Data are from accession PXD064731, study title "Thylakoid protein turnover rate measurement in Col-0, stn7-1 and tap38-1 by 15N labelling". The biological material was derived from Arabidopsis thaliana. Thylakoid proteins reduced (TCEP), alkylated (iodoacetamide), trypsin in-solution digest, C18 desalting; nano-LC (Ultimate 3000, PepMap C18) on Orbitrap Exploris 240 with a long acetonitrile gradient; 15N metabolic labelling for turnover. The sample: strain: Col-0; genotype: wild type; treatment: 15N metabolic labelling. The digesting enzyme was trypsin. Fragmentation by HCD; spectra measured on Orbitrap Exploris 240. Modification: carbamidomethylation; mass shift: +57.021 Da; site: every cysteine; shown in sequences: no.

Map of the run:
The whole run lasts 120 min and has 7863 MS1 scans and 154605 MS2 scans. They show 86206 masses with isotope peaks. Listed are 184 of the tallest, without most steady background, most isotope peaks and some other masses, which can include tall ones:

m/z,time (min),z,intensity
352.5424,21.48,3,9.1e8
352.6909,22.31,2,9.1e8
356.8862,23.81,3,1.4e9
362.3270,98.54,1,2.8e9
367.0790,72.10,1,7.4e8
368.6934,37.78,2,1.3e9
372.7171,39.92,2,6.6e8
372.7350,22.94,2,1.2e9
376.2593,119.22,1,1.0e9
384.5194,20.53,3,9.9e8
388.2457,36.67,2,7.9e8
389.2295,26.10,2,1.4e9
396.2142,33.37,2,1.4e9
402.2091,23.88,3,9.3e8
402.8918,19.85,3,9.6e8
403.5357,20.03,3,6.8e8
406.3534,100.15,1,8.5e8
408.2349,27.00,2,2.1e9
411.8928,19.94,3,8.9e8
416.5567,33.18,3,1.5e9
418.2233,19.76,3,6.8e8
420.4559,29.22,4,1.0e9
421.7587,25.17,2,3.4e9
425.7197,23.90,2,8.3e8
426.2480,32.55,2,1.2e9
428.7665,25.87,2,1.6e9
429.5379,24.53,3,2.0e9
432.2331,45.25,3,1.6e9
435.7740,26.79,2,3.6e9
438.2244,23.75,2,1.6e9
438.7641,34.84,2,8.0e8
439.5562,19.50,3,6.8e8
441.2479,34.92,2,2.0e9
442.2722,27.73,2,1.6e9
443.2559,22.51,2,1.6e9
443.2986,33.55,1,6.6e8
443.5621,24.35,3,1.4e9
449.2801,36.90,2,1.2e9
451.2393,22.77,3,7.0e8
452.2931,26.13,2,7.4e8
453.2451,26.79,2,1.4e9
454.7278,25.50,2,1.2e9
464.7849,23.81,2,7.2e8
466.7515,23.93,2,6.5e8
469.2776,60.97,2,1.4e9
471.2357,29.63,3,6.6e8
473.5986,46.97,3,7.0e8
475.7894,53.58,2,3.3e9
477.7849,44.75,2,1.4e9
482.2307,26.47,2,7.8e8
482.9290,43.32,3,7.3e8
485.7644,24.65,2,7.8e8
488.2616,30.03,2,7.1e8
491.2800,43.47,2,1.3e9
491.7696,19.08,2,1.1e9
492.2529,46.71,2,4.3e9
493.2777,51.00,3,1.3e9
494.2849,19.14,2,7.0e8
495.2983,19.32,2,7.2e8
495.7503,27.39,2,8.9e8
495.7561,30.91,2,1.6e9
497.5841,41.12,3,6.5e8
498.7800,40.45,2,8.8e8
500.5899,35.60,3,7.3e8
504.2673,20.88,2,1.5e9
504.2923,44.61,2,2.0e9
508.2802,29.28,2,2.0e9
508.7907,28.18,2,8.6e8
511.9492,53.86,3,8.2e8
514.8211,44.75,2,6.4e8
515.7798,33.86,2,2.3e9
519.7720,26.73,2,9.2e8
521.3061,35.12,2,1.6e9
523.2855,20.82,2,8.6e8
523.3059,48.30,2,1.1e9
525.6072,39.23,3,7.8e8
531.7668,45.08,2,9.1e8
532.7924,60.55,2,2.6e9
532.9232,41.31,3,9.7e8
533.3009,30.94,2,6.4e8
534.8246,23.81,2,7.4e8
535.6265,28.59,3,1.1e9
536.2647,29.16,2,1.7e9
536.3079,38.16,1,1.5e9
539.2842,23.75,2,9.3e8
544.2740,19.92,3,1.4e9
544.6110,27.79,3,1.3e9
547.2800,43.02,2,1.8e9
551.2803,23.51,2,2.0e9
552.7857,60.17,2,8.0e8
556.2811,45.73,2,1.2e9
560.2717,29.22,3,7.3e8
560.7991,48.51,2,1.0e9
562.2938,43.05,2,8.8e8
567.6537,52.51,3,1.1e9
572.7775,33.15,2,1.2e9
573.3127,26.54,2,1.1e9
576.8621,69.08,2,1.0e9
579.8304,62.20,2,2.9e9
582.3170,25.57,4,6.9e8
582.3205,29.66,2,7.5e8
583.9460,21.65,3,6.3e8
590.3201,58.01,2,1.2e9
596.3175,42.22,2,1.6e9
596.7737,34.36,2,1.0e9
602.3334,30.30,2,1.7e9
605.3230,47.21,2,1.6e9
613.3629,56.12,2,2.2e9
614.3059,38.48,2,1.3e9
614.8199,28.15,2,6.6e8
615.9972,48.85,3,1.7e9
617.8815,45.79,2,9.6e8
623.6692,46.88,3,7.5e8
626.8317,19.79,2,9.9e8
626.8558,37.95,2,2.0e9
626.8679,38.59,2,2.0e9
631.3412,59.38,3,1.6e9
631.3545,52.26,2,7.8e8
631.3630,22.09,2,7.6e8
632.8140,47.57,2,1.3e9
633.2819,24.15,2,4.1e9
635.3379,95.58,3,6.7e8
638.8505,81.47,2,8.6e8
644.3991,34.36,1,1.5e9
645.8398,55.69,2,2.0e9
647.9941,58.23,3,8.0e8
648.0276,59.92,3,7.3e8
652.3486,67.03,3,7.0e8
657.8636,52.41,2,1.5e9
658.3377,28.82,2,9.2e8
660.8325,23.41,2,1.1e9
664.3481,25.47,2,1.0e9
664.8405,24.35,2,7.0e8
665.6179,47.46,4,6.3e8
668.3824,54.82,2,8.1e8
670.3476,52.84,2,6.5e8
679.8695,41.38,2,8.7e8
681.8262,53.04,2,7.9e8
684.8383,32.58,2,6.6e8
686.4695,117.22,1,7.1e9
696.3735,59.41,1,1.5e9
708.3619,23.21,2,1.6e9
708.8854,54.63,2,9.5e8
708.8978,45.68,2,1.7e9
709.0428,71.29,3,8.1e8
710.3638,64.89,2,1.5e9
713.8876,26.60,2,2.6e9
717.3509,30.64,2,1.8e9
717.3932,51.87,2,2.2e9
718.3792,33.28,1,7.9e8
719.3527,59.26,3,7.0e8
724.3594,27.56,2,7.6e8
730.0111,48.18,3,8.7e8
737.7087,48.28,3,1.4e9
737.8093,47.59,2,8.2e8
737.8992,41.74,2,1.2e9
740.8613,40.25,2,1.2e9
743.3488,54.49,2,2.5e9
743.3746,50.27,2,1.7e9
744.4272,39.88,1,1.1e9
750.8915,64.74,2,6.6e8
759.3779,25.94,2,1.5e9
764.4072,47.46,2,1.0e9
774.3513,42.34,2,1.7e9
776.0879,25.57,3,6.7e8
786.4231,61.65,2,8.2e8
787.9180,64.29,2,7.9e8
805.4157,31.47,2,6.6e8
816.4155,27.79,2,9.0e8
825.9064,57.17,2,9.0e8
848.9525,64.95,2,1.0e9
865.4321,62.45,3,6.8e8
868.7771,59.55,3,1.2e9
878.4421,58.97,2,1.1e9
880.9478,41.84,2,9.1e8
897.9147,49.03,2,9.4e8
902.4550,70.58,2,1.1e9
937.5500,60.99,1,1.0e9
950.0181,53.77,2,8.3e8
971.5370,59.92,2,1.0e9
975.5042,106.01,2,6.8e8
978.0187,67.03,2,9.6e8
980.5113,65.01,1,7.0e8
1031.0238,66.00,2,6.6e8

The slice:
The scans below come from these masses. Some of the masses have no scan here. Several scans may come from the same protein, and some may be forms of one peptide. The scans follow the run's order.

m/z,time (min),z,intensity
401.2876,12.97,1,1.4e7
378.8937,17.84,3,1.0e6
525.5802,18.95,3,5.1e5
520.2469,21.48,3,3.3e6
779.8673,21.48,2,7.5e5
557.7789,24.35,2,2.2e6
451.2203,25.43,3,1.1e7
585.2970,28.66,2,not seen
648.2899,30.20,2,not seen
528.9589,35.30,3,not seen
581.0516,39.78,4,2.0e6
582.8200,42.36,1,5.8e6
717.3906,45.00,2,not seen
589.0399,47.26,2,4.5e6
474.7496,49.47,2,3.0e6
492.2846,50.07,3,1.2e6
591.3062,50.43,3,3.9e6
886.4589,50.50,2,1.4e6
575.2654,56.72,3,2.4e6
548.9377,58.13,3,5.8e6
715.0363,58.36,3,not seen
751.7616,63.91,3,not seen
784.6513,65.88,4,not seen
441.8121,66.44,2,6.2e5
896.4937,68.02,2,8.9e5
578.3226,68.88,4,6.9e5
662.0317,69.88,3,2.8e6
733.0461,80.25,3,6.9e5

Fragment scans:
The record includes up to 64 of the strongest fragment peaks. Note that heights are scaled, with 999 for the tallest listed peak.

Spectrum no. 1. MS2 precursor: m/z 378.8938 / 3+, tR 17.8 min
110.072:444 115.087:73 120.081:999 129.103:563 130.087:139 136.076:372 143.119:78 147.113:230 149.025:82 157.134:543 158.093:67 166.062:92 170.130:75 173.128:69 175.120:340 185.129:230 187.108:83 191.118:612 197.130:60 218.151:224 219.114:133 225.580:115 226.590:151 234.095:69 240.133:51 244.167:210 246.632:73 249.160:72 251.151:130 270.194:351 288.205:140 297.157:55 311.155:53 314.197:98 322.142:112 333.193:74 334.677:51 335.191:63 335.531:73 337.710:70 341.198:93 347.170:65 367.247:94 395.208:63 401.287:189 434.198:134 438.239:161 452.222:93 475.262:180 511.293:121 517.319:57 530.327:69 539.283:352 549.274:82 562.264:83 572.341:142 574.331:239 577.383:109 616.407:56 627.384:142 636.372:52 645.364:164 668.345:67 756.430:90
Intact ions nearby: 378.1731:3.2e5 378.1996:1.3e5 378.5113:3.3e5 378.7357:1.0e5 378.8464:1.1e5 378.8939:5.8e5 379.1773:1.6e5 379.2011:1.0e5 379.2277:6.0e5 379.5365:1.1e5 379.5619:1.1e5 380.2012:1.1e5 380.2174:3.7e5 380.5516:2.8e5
Possible sequences:
#1 LHKEPELLR, probability 0.99
Peaks accounted for: 110.07 immonium H, 158.09 y1-NH3, 175.12 y1, 251.15 b2, 270.19 y2-H2O, 288.21 y2, 314.20 y5++, 341.20 y8+++, 401.29 y3, 511.29 y8++, 530.33 y4, 627.38 y5, 756.43 y6

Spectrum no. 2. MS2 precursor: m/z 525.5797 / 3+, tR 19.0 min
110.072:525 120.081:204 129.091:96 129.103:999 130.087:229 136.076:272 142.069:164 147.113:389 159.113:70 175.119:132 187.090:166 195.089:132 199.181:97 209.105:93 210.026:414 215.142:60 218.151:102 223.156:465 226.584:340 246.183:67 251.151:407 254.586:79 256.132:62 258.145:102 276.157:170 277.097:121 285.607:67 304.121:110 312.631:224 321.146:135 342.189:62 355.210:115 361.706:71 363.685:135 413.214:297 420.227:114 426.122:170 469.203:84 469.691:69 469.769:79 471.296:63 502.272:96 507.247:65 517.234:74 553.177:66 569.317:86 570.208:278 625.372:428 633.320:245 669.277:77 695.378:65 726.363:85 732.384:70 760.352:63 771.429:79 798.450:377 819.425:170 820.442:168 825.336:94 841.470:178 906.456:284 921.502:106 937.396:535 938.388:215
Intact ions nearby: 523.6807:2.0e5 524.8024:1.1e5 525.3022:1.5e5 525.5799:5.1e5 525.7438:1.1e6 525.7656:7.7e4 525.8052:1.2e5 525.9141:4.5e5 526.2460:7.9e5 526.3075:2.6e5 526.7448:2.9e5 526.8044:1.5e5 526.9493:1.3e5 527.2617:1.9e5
Possible sequences:
#1 GHM[+15.9949]NNVSSVMFHAK, probability 0.99
Peaks accounted for: 110.07 immonium H, 120.08 immonium F, 129.10 y1-H2O, 130.09 y1-NH3, 147.11 y1, 195.09 b2, 218.15 y2, 277.10 b5-NH3++, 285.61 b5++, 355.21 y3, 502.27 y4, 553.18 b5-NH3, 570.21 b5, 633.32 y5, 669.28 b6, 732.38 y6, 819.43 y7, 825.34 b8-H2O, 906.46 y8

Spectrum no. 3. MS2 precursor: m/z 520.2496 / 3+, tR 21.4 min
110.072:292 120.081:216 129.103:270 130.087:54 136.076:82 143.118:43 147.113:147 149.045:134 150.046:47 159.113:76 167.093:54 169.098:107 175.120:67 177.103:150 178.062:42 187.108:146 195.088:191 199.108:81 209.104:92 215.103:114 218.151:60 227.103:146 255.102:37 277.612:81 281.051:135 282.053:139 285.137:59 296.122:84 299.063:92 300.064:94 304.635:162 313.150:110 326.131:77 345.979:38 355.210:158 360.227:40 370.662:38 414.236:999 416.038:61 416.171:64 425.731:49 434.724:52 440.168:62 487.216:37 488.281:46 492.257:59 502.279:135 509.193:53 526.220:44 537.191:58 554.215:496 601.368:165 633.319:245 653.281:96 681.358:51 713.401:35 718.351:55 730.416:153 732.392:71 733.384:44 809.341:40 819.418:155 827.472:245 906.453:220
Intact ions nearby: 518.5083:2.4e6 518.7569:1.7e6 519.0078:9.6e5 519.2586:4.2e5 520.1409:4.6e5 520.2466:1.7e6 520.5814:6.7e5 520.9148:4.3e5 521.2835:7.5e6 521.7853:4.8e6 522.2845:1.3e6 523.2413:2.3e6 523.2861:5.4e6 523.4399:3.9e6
Compared with scan 2, the neutral mass is about 15.99 Da lighter. Recurring here: that scan's y1, y2, y3, y4, y5, y6, y7 and y8. Moved by the same mass, divided by the ion's charge: that scan's b5 to 554.22, b5++ to 277.61, b6 to 653.28.
Possible sequences:
#1 GHMNNVSSVMFHAK, probability 0.99
Peaks accounted for: 110.07 immonium H, 120.08 immonium F, 129.10 y1-H2O, 130.09 y1-NH3, 147.11 y1, 167.09 a2, 195.09 b2, 218.15 y2, 277.61 b5++, 326.13 b3, 355.21 y3, 370.66 b7++, 440.17 b4, 487.22 int(MFHA), 502.28 y4, 526.22 a5, 537.19 b5-NH3, 554.22 b5, 633.32 y5, 653.28 b6, 732.39 y6, 809.34 b8-H2O, 819.42 y7, 906.45 y8

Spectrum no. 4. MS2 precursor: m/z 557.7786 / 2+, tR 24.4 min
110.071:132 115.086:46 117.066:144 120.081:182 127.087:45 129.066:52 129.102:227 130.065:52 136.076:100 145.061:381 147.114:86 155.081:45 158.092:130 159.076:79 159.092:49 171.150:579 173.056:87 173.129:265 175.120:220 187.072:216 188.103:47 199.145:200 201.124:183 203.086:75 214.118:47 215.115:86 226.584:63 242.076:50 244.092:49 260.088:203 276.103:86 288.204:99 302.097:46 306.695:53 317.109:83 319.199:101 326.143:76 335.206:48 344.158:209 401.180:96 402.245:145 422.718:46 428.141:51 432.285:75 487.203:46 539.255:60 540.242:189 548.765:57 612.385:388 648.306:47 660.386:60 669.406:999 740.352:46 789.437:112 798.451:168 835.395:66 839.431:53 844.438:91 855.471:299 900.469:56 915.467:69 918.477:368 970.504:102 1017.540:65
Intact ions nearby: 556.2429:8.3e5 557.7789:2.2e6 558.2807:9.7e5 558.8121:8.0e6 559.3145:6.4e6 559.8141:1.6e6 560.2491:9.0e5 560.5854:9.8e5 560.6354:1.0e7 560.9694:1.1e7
Possible sequences:
#1 SGDGEGPINIR, probability 0.99
Peaks accounted for: 117.07 a2, 127.09 int(GP-CO), 145.06 b2, 155.08 int(GP), 158.09 y1-NH3, 159.08 int(GE-CO), 173.06 int(GD), 175.12 y1, 187.07 int(GE), 242.08 b3-H2O, 244.09 int(GEG), 260.09 b3, 288.20 y2, 302.10 int(DGE), 306.70 y5++, 317.11 b4, 335.21 y6++, 402.25 y3, 428.14 b5-H2O, 612.39 y5, 669.41 y6, 798.45 y7, 855.47 y8, 970.50 y9

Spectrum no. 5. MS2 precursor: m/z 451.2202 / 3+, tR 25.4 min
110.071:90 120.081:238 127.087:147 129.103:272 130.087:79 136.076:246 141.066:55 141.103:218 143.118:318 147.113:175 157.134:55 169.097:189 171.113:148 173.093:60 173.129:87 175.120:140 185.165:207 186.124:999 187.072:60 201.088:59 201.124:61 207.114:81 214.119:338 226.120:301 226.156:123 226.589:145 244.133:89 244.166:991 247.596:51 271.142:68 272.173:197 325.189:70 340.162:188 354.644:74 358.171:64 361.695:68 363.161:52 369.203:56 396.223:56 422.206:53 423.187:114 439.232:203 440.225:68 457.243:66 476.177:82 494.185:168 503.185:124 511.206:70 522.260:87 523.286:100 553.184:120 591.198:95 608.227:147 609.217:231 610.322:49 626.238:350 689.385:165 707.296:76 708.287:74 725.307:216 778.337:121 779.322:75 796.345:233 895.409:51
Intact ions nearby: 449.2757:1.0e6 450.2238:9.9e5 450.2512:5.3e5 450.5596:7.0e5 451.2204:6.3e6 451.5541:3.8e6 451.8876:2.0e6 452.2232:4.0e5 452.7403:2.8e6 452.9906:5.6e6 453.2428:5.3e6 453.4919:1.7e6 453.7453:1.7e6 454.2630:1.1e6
Possible sequences:
#1 KDNVVQMM[+15.9949]NEK, probability 0.75
#2 KDNVVQM[+15.9949]MNEK, probability 0.25
The fragments leave the site open.
Peaks accounted for, assuming the first: 129.10 y1-H2O, 130.09 y1-NH3, 147.11 y1, 226.12 b2-H2O, 244.13 b2, 340.16 b3-H2O, 358.17 b3, 439.23 b4-H2O, 440.23 b4-NH3, 457.24 b4, 778.34 y6-H2O, 779.32 y6-NH3, 796.35 y6, 895.41 y7

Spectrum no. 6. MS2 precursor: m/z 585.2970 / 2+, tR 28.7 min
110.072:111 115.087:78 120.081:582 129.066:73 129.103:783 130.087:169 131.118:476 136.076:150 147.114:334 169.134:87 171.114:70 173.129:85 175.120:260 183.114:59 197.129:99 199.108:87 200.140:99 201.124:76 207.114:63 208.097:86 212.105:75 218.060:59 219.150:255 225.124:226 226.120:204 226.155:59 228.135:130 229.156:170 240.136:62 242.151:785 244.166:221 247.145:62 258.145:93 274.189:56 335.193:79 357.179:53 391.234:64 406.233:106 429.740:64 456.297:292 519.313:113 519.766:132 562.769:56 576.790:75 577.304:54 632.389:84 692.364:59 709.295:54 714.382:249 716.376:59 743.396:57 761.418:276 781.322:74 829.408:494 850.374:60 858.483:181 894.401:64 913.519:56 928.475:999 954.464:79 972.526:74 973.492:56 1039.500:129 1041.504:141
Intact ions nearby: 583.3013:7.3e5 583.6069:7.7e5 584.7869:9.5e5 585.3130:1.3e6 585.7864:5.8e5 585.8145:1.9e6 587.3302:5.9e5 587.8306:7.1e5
Possible sequences:
#1 KSFDVSDFPK, probability 0.99
Peaks accounted for: 120.08 immonium F, 129.10 y1-H2O, 130.09 y1-NH3, 147.11 y1, 199.11 b2-NH3, 226.16 y2-H2O, 244.17 y2, 391.23 y3, 576.79 precursor-NH3++, 577.30 b5, 692.36 y6, 954.46 y8, 1041.50 y9
Looks chimeric with: LQVDEEPAIR, charge 2, m/z 585.31; its peaks: 175.12 y1, 242.15 b2, 456.30 y4, 714.38 y6, 829.41 y7, 928.48 y8

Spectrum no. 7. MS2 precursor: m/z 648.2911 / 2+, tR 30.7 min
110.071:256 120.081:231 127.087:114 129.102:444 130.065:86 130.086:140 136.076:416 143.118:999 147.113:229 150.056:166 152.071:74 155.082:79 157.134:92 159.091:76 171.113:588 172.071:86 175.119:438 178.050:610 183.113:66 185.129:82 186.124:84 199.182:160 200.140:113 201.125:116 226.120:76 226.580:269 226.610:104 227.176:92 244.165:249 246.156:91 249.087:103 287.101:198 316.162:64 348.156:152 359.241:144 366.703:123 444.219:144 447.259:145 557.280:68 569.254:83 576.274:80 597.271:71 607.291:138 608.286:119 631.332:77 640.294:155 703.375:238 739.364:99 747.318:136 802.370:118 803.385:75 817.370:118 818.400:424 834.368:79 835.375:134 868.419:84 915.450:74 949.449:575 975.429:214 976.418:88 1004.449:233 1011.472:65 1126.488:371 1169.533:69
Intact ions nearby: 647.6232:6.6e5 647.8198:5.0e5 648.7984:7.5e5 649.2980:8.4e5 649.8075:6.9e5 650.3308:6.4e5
Possible sequences: unknown

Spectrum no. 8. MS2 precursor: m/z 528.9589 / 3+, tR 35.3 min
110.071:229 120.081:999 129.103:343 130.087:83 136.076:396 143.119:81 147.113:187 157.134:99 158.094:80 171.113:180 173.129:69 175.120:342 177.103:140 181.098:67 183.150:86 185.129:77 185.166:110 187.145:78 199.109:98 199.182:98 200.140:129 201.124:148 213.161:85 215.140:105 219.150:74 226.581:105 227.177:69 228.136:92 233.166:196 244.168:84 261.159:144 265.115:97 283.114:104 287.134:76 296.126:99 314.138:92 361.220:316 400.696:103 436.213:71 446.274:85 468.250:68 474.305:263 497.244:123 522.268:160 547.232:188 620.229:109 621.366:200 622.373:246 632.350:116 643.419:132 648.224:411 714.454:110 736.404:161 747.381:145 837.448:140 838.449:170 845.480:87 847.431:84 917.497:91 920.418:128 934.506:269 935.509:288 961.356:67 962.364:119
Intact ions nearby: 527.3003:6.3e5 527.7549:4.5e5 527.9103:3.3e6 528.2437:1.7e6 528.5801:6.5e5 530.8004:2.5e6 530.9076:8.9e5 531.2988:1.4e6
Possible sequences:
#1 SHHPNINAAIELLR, probability 0.85
Peaks accounted for: 110.07 immonium H, 158.09 y1-NH3, 175.12 y1, 287.13 b5++, 400.70 b7++, 436.21 b8++, 643.42 y5, 714.45 y6

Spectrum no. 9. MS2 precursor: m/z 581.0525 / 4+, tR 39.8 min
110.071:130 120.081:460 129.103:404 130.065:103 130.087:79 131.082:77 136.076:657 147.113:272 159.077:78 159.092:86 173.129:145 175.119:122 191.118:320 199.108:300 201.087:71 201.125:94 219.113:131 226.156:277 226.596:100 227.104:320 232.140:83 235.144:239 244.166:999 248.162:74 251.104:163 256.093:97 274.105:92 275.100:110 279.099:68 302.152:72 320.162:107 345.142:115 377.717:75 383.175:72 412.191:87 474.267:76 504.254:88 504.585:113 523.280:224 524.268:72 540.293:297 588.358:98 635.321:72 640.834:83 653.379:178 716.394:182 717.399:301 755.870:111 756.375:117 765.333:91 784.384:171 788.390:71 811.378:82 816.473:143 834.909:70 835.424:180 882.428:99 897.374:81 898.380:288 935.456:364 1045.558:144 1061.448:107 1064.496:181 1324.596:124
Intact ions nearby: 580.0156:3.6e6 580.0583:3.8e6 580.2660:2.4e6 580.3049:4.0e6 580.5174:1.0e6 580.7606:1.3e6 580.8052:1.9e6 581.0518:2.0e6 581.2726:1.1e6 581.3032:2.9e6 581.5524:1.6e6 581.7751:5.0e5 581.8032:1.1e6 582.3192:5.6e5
Possible sequences:
#1 KPWQITGPCAHPEYLEAVPK, probability 0.90
Peaks accounted for: 110.07 immonium H, 129.10 y1-H2O, 130.09 y1-NH3, 136.08 immonium Y, 147.11 y1, 159.09 immonium W, 226.16 b2, 244.17 y2, 377.72 b6++, 504.25 y13+++, 504.59 y13+++ isotope, 523.28 y9++, 540.29 b4, 653.38 b5, 755.87 y13++, 756.38 y13++ isotope, 784.38 y14++, 834.91 y15++, 1045.56 y9

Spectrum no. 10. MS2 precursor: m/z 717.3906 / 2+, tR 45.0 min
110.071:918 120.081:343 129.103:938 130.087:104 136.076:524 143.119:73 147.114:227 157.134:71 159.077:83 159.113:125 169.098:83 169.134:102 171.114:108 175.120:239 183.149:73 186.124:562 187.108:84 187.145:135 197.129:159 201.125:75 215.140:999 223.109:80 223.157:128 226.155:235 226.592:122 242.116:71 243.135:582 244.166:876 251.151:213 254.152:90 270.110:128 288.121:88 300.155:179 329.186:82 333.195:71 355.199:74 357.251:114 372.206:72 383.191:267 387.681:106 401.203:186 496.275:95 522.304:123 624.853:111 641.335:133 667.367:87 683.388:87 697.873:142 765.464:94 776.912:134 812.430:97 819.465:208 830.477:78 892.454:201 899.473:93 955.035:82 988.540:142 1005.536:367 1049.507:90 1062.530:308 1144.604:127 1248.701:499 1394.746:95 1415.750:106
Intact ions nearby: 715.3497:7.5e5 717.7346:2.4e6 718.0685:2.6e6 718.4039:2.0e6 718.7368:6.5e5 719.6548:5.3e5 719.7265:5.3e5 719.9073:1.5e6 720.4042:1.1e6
Possible sequences:
#1 TGELIDTIEKWK at M+1, probability 0.40
#2 SVSTAASSLVQ[+0.9840]NLR, probability 0.15
Peaks accounted for, assuming the first: 129.10 y1-H2O, 130.09 y1-NH3, 147.11 y1, 159.08 b2, 270.11 b3-H2O, 288.12 b3, 333.20 y2, 383.19 b4-H2O, 401.20 b4, 496.28 b5-H2O

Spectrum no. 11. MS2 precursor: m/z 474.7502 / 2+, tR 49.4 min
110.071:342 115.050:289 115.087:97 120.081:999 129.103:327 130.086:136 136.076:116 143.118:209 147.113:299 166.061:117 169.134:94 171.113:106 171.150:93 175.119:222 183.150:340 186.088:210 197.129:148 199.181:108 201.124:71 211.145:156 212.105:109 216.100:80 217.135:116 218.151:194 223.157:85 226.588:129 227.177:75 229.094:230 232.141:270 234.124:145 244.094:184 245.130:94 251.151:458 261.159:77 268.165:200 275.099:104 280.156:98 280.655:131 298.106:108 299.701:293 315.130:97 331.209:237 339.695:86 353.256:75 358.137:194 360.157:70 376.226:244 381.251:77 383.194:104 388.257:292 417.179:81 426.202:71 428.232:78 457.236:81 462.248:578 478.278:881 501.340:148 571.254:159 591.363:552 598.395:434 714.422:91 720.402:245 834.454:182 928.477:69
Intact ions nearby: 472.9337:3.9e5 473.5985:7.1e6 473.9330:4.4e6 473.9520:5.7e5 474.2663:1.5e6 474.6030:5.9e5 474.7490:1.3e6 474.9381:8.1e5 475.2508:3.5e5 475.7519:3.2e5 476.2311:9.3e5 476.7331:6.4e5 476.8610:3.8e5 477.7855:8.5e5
Possible sequences: unknown

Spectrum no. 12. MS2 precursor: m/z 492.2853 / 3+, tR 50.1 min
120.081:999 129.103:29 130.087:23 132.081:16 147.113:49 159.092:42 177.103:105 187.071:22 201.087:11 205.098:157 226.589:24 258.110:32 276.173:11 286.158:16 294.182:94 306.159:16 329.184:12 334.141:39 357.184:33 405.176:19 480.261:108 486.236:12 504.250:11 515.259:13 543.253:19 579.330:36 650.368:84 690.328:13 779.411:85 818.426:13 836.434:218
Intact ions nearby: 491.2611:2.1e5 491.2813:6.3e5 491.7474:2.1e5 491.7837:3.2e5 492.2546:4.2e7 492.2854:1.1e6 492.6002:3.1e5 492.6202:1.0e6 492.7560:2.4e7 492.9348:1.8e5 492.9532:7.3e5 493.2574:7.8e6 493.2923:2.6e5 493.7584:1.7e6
Possible sequences:
#1 SLGIPLVGLDTHPR, probability 0.30
#2 KRDDLWILWTK at M+1, probability 0.10
The fragments do not clearly separate these candidates.
Peaks accounted for, assuming the first: none
Looks chimeric with: FGEAVWFK, charge 2, m/z 492.25; its peaks: 147.11 y1, 205.10 b2, 294.18 y2, 334.14 b3, 405.18 b4, 480.26 y3, 579.33 y4, 650.37 y5, 690.33 b6, 779.41 y6, 836.43 y7

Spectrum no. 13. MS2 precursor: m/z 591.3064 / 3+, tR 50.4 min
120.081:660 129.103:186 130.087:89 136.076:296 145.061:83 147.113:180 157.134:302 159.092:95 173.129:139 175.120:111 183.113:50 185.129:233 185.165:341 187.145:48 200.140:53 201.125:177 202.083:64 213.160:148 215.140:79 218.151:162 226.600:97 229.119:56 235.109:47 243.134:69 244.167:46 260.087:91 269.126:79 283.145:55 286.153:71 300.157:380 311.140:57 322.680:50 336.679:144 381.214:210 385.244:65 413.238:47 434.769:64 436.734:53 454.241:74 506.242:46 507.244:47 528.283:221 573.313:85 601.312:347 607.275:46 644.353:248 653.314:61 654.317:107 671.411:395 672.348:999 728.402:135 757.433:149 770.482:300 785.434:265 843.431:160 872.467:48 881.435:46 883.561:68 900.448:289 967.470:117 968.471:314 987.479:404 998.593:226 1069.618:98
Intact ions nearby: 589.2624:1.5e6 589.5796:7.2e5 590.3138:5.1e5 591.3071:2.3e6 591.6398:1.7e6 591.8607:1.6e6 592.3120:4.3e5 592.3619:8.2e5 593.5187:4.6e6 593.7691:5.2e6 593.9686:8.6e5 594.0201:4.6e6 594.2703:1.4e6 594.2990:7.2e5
Possible sequences:
#1 ERPAFALSGDSLFYAK, probability 0.99
Peaks accounted for: 120.08 immonium F, 129.10 y1-H2O, 130.09 y1-NH3, 136.08 immonium Y, 145.06 int(SG), 147.11 y1, 200.14 y2-H2O, 201.13 y2-NH3, 218.15 y2, 235.11 int(YA), 260.09 int(SGD), 269.13 b2-NH3, 283.15 int(FY-CO), 286.15 b2, 311.14 int(FY), 336.68 b6++, 381.21 y3, 436.73 b8++, 454.24 b4, 528.28 y4, 573.31 a5, 601.31 b5, 644.35 a6, 672.35 b6, 728.40 y6, 757.43 a7, 785.43 b7, 843.43 y7, 872.47 b8, 900.45 y8, 987.48 y9
Looks chimeric with: LADLVGVTLGPK, charge 2, m/z 591.86; its peaks: 185.13 b2, 244.17 y2, 300.16 b3, 413.24 b4, 671.41 y7, 770.48 y8, 883.56 y9, 998.59 y10

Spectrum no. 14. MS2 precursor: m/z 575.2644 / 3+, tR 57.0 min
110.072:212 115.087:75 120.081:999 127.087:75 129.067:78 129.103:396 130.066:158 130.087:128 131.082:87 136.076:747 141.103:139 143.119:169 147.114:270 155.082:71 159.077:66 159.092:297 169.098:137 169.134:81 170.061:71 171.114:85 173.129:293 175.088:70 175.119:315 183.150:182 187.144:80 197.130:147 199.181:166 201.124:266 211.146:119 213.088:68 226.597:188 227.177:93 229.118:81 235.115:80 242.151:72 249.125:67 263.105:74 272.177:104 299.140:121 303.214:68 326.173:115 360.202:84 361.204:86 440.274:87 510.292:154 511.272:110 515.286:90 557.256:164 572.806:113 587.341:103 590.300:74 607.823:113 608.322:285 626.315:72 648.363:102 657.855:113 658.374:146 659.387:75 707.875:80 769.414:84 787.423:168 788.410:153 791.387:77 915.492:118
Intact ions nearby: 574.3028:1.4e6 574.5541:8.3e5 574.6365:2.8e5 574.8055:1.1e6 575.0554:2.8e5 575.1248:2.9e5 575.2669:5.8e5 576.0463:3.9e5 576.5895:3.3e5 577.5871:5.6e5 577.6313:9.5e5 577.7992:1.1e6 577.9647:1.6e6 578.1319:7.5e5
Possible sequences: none found
Seems to contain ions of: APLDLPDSATVADLQEAFHKR, charge 4, m/z 574.30; its peaks: 169.10 b2, 175.12 y1, 303.21 y2, 440.27 y3, 510.29 b5, 587.34 y4, 658.37 y5, 787.42 y6

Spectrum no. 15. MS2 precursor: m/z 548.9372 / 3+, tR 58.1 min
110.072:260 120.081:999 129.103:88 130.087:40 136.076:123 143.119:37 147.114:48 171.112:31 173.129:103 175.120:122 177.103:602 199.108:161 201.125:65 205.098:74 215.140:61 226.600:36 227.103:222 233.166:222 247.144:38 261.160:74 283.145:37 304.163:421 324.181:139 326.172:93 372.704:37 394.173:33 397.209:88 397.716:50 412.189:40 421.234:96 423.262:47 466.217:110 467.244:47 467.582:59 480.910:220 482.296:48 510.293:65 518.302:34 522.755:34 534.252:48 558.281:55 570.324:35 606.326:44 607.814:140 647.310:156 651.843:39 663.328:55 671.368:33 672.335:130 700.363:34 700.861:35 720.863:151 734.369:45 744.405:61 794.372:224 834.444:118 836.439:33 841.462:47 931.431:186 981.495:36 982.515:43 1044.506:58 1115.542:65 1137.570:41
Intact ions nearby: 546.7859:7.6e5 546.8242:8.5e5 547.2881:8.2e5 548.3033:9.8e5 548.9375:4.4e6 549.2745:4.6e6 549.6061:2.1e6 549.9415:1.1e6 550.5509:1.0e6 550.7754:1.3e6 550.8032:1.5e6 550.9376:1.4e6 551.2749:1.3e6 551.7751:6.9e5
Possible sequences:
#1 GFPEVALHFVEDER, probability 0.99
Peaks accounted for: 110.07 immonium H, 120.08 immonium F, 143.12 int(VA-CO), 171.11 int(VA), 175.12 y1, 177.10 a2, 199.11 int(PE-CO), 205.10 b2, 227.10 int(PE), 247.14 int(FV), 304.16 y2, 326.17 int(PEV), 397.21 int(PEVA), 466.22 y7++, 480.91 y12+++, 510.29 int(PEVAL), 522.76 y8++, 558.28 y9++, 607.81 y10++, 663.33 y11-H2O++, 672.34 y11++, 720.86 y12++, 794.37 y6, 931.43 y7, 1044.51 y8, 1115.54 y9

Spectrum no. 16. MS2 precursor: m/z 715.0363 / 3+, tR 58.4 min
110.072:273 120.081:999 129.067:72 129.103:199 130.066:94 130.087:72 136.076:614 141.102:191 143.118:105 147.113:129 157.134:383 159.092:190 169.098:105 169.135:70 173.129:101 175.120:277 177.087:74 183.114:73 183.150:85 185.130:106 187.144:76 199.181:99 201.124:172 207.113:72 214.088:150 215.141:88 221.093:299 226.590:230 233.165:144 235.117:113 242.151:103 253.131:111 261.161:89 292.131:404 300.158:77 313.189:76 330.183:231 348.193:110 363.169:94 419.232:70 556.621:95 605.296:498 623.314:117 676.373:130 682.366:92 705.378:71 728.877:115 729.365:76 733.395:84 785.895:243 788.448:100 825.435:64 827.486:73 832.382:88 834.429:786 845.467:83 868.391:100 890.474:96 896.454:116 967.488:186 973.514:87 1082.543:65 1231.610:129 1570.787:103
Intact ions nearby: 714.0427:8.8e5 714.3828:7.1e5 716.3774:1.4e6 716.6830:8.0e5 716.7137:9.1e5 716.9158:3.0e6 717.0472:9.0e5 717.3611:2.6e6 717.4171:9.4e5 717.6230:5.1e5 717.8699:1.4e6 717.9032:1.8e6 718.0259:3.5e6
Possible sequences:
#1 YGAIAPPELADSLYHADIAR, probability 0.90
Peaks accounted for: 110.07 immonium H, 136.08 immonium Y, 175.12 y1, 221.09 b2, 242.15 int(GAI), 292.13 b3, 300.16 int(LAD), 313.19 int(GAIA), 682.37 y6, 785.90 y14++, 834.43 y15++, 1231.61 y11, 1570.79 y14

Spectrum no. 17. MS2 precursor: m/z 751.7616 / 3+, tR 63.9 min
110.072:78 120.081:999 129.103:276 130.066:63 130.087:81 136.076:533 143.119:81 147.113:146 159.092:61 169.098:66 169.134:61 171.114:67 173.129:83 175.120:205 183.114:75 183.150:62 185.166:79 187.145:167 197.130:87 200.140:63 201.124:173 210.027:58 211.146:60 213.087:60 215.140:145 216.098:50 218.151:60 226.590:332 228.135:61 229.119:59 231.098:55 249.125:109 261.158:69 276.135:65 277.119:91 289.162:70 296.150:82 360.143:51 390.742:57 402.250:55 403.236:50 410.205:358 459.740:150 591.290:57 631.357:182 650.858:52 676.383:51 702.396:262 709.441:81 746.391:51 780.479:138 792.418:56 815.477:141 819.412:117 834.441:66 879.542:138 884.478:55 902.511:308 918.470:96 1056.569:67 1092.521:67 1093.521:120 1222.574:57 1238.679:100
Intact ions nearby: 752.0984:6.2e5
Possible sequences:
#1 IRAPLSAAVTEEISLATQLNR, probability 0.99
Peaks accounted for: 175.12 y1, 289.16 y2, 360.14 int(TEE), 390.74 b8++, 402.25 y3, 631.36 y5, 676.38 b13++, 702.40 y6, 709.44 b7, 780.48 b8, 815.48 y7, 879.54 b9, 902.51 y8, 1238.68 b12

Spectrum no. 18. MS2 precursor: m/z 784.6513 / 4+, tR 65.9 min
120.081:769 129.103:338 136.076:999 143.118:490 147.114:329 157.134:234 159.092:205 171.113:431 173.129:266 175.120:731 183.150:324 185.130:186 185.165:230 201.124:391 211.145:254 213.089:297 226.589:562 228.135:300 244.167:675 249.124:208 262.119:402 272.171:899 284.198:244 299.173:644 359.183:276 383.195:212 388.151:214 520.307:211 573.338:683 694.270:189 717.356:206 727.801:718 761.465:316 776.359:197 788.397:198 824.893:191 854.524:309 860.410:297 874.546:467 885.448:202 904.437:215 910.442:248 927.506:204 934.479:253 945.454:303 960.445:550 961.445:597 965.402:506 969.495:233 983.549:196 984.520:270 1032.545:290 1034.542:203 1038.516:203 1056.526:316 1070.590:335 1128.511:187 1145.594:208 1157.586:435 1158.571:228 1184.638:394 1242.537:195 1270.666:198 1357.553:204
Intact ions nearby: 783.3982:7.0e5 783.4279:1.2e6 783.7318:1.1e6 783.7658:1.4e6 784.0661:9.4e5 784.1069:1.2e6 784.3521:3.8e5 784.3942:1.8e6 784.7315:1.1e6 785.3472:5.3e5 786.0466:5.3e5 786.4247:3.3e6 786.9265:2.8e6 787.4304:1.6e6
Possible sequences:
#1 FNLALESGNISVAVASATEINEKDHWYR at M+1, probability 0.85
Peaks accounted for: 120.08 immonium F, 136.08 immonium Y, 159.09 immonium W, 175.12 y1, 262.12 b2, 299.17 int(NLA), 388.15 int(ESGN), 824.89 y13++, 860.41 y14++, 904.44 y6, 1038.52 y18++

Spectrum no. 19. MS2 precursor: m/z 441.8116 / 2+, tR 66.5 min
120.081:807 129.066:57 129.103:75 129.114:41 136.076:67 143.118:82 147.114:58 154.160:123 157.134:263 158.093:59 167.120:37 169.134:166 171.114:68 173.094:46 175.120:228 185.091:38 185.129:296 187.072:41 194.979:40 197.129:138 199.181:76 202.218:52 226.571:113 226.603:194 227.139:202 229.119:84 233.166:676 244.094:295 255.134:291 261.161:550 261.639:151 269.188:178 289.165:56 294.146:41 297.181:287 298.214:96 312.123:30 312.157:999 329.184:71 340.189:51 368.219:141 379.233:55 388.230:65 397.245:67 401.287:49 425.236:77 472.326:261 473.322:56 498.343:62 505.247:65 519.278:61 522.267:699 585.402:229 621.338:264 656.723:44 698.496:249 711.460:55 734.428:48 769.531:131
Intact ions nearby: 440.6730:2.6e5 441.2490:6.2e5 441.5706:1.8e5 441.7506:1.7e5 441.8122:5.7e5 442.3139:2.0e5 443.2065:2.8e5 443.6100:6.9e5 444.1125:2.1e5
Possible sequences:
#1 LALLALLR, probability 0.99
Peaks accounted for: 129.11 immonium R, 157.13 a2, 158.09 y1-NH3, 167.12 b2-H2O, 175.12 y1, 185.13 b2, 298.21 b3, 401.29 y3, 472.33 y4, 698.50 y6, 769.53 y7

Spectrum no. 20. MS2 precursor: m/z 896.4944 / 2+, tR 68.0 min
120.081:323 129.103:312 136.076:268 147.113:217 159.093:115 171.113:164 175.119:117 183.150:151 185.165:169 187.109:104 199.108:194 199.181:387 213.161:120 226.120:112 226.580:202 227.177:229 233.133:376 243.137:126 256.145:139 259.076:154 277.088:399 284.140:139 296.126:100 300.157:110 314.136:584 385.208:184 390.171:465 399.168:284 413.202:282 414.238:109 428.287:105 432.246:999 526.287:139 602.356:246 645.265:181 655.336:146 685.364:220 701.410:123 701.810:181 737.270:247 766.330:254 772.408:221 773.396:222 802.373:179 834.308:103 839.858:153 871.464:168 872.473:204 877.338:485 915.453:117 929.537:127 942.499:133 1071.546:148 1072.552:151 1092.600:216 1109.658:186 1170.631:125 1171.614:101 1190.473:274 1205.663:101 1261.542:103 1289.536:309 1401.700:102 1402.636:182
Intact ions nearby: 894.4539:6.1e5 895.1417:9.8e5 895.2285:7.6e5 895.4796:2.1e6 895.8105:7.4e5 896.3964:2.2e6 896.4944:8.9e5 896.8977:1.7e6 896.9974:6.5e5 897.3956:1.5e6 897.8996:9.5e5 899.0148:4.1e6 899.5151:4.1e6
Possible sequences:
#1 LLSSGELYDIVGIPTSK, probability 0.99
Peaks accounted for: 129.10 y1-H2O, 136.08 immonium Y, 147.11 y1, 199.18 a2, 227.18 b2, 300.16 int(GEL), 385.21 int(DIVG), 414.24 y4-H2O, 432.25 y4, 602.36 y6, 701.41 y7, 929.54 y9, 1092.60 y10, 1205.66 y11

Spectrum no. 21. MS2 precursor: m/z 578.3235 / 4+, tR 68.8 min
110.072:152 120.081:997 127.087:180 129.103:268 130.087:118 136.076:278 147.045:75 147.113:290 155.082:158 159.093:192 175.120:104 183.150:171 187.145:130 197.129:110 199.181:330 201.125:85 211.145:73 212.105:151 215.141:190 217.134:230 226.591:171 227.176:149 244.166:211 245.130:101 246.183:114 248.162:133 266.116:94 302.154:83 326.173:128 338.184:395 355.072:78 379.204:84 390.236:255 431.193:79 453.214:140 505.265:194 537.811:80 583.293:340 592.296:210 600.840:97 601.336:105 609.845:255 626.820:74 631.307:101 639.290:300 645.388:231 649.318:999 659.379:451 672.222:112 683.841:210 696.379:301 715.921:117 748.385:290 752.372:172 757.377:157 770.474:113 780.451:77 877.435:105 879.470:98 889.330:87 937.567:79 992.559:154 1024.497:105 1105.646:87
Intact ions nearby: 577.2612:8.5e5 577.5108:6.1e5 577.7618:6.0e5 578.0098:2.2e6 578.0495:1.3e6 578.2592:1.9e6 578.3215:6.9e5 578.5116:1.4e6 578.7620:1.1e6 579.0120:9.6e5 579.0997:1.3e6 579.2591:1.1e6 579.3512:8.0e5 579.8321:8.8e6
Possible sequences:
#1 RPWILASLHSGVIQLWDYR, probability 0.99
Peaks accounted for: 110.07 immonium H, 136.08 immonium Y, 159.09 immonium W, 175.12 y1, 338.18 y2, 453.21 y3, 537.81 b9++, 600.84 b11-H2O++, 601.34 b11-NH3++, 609.85 b11++, 639.29 y4, 659.38 b12++, 715.92 b13++, 752.37 y5, 879.47 y15++, 937.57 b8

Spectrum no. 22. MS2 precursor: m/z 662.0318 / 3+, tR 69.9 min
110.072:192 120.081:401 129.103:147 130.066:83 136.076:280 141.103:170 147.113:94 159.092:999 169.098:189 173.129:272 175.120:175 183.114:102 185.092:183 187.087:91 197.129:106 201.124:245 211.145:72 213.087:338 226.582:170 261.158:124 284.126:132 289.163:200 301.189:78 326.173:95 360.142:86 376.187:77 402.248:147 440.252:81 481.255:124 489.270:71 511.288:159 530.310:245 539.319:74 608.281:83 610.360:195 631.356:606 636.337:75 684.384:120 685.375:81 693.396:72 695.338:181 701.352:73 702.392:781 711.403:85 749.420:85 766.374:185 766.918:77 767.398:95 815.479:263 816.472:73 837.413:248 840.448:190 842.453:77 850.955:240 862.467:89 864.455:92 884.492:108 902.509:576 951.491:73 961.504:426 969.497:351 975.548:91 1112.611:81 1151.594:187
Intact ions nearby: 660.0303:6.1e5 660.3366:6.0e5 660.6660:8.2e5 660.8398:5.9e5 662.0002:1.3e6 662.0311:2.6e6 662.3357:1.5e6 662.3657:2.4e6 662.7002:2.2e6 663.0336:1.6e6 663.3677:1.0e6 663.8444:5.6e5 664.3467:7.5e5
Against scan 17, this peptide measures about 269.19 Da lighter. Shared peaks include scan 17's y1, y2, y3, y5, y6, y7 and y8. Moved by the same mass: that scan's b7 to 440.25 (b5 here), b8 to 511.29 (b6 here), b9 to 610.36 (b7 here), b12 to 969.50 (b10 here).
Possible sequences:
#1 APLSAAVTEEISLATQLNR, probability 0.99
Peaks accounted for: 141.10 a2, 169.10 b2, 173.13 int(LS-CO), 175.12 y1, 183.11 int(LS-H2O), 201.12 int(LS), 211.15 int(PL), 289.16 y2, 360.14 int(TEE), 402.25 y3, 440.25 b5, 511.29 b6, 530.31 y4, 539.32 int(PLSAAV), 610.36 b7, 631.36 y5, 684.38 y6-H2O, 693.40 b8-H2O, 702.39 y6, 711.40 b8, 815.48 y7, 840.45 b9, 884.49 y8-H2O, 902.51 y8, 951.49 b10-H2O, 969.50 b10, 1151.59 b12-H2O
Looks chimeric with: HDLTVEAAWPDLFLDNK, charge 3, m/z 662.00; its peaks: 147.11 y1, 261.16 y2, 376.19 y3, 489.27 y4, 636.34 y5, 695.34 b6, 749.42 y6, 766.37 b7, 837.41 b8, 864.46 y7, 961.50 y8

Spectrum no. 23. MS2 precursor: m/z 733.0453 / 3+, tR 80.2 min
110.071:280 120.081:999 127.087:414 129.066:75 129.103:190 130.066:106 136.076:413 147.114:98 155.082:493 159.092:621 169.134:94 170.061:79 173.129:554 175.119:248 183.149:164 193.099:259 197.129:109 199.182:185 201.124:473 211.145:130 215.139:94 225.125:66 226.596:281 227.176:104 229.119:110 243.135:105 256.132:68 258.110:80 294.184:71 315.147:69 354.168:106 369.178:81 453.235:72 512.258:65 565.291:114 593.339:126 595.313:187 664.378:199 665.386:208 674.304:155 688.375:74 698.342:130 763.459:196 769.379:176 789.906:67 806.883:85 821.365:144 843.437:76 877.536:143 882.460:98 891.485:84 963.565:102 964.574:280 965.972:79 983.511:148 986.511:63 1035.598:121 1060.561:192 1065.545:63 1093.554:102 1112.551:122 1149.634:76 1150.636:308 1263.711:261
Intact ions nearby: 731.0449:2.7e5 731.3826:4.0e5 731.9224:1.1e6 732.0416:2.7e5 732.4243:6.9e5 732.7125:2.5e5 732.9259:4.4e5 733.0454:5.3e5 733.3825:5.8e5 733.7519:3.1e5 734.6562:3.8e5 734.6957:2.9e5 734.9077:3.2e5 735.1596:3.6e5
Possible sequences:
#1 AHGFNFFPGTDSIEVLAVFK at M+1, probability 0.45
Peaks accounted for: 110.07 immonium H, 120.08 immonium F, 129.10 y1-H2O, 147.11 y1, 197.13 y3++, 294.18 y2, 674.30 b6, 688.38 y13++, 821.37 b7

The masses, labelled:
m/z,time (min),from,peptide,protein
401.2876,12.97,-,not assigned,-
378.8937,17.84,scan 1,LHKEPELLR,COG8
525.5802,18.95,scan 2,GHM[+15.9949]NNVSSVMFHAK,At2g21390 (or a close relative)
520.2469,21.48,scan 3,GHMNNVSSVMFHAK,At2g21390 (or a close relative)
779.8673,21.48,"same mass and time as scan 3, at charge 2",GHMNNVSSVMFHAK,At2g21390 (or a close relative)
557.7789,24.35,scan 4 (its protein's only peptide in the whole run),SGDGEGPINIR,YUP8H12R.39 (rests on one peptide)
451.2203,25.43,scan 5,KDNVVQMM[+15.9949]NEK (site uncertain),F13G24.260
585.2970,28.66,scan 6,KSFDVSDFPK,F13G24.260
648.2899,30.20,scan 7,not assigned,-
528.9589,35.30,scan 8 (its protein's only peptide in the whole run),SHHPNINAAIELLR,At3g27180 (B3DNP3) (rests on one peptide)
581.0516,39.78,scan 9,KPWQITGPCAHPEYLEAVPK,F13G24.260
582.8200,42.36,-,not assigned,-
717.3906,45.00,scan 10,TGELIDTIEKWK at M+1 (only a guess),-
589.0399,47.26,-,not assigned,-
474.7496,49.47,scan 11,not assigned,-
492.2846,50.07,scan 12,SLGIPLVGLDTHPR (only a guess),"RPI3, if the peptide is right"
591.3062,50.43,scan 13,ERPAFALSGDSLFYAK,At2g21390 (or a close relative)
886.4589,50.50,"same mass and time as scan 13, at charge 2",ERPAFALSGDSLFYAK,At2g21390 (or a close relative)
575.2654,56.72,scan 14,not assigned,-
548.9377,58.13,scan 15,GFPEVALHFVEDER,At2g21390 (or a close relative)
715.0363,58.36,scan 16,YGAIAPPELADSLYHADIAR,PEX5
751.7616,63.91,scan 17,IRAPLSAAVTEEISLATQLNR,hypothetical protein (A0A178W3A8)
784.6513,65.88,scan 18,FNLALESGNISVAVASATEINEKDHWYR at M+1,At2g21390
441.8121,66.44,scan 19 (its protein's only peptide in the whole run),LALLALLR,Neurofilament light protein (Q8L4Q6) (rests on one peptide)
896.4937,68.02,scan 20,LLSSGELYDIVGIPTSK,RPI3
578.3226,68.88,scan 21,RPWILASLHSGVIQLWDYR,At2g21390 (or a close relative)
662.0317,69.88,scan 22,APLSAAVTEEISLATQLNR,hypothetical protein (A0A178W3A8)
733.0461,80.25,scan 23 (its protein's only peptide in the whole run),AHGFNFFPGTDSIEVLAVFK at M+1 (only a guess),"At3g27180 (B3DNP3), if the peptide is right (rests on one peptide)"

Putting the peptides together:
- Scans 2, 3, 13, 15, 18 and 21: 5 peptides of Coatomer subunit alpha-2 (At2g21390, Q9SJT9). These scans cover residues 21-39, 246-259, 321-336, 635-648 and 651-678 of its 1218 residues. 4 of the peptides could also come from a close relative.
- Scans 5, 6 and 9: 3 peptides of Furry (F13G24.260, Q9SD78). These scans cover residues 22-41 and 91-111 of its 131 residues.
- Scans 17 and 22: 2 peptides of hypothetical protein (At1g27090, A0A178W3A8). These scans cover residues 69-89 of its 420 residues.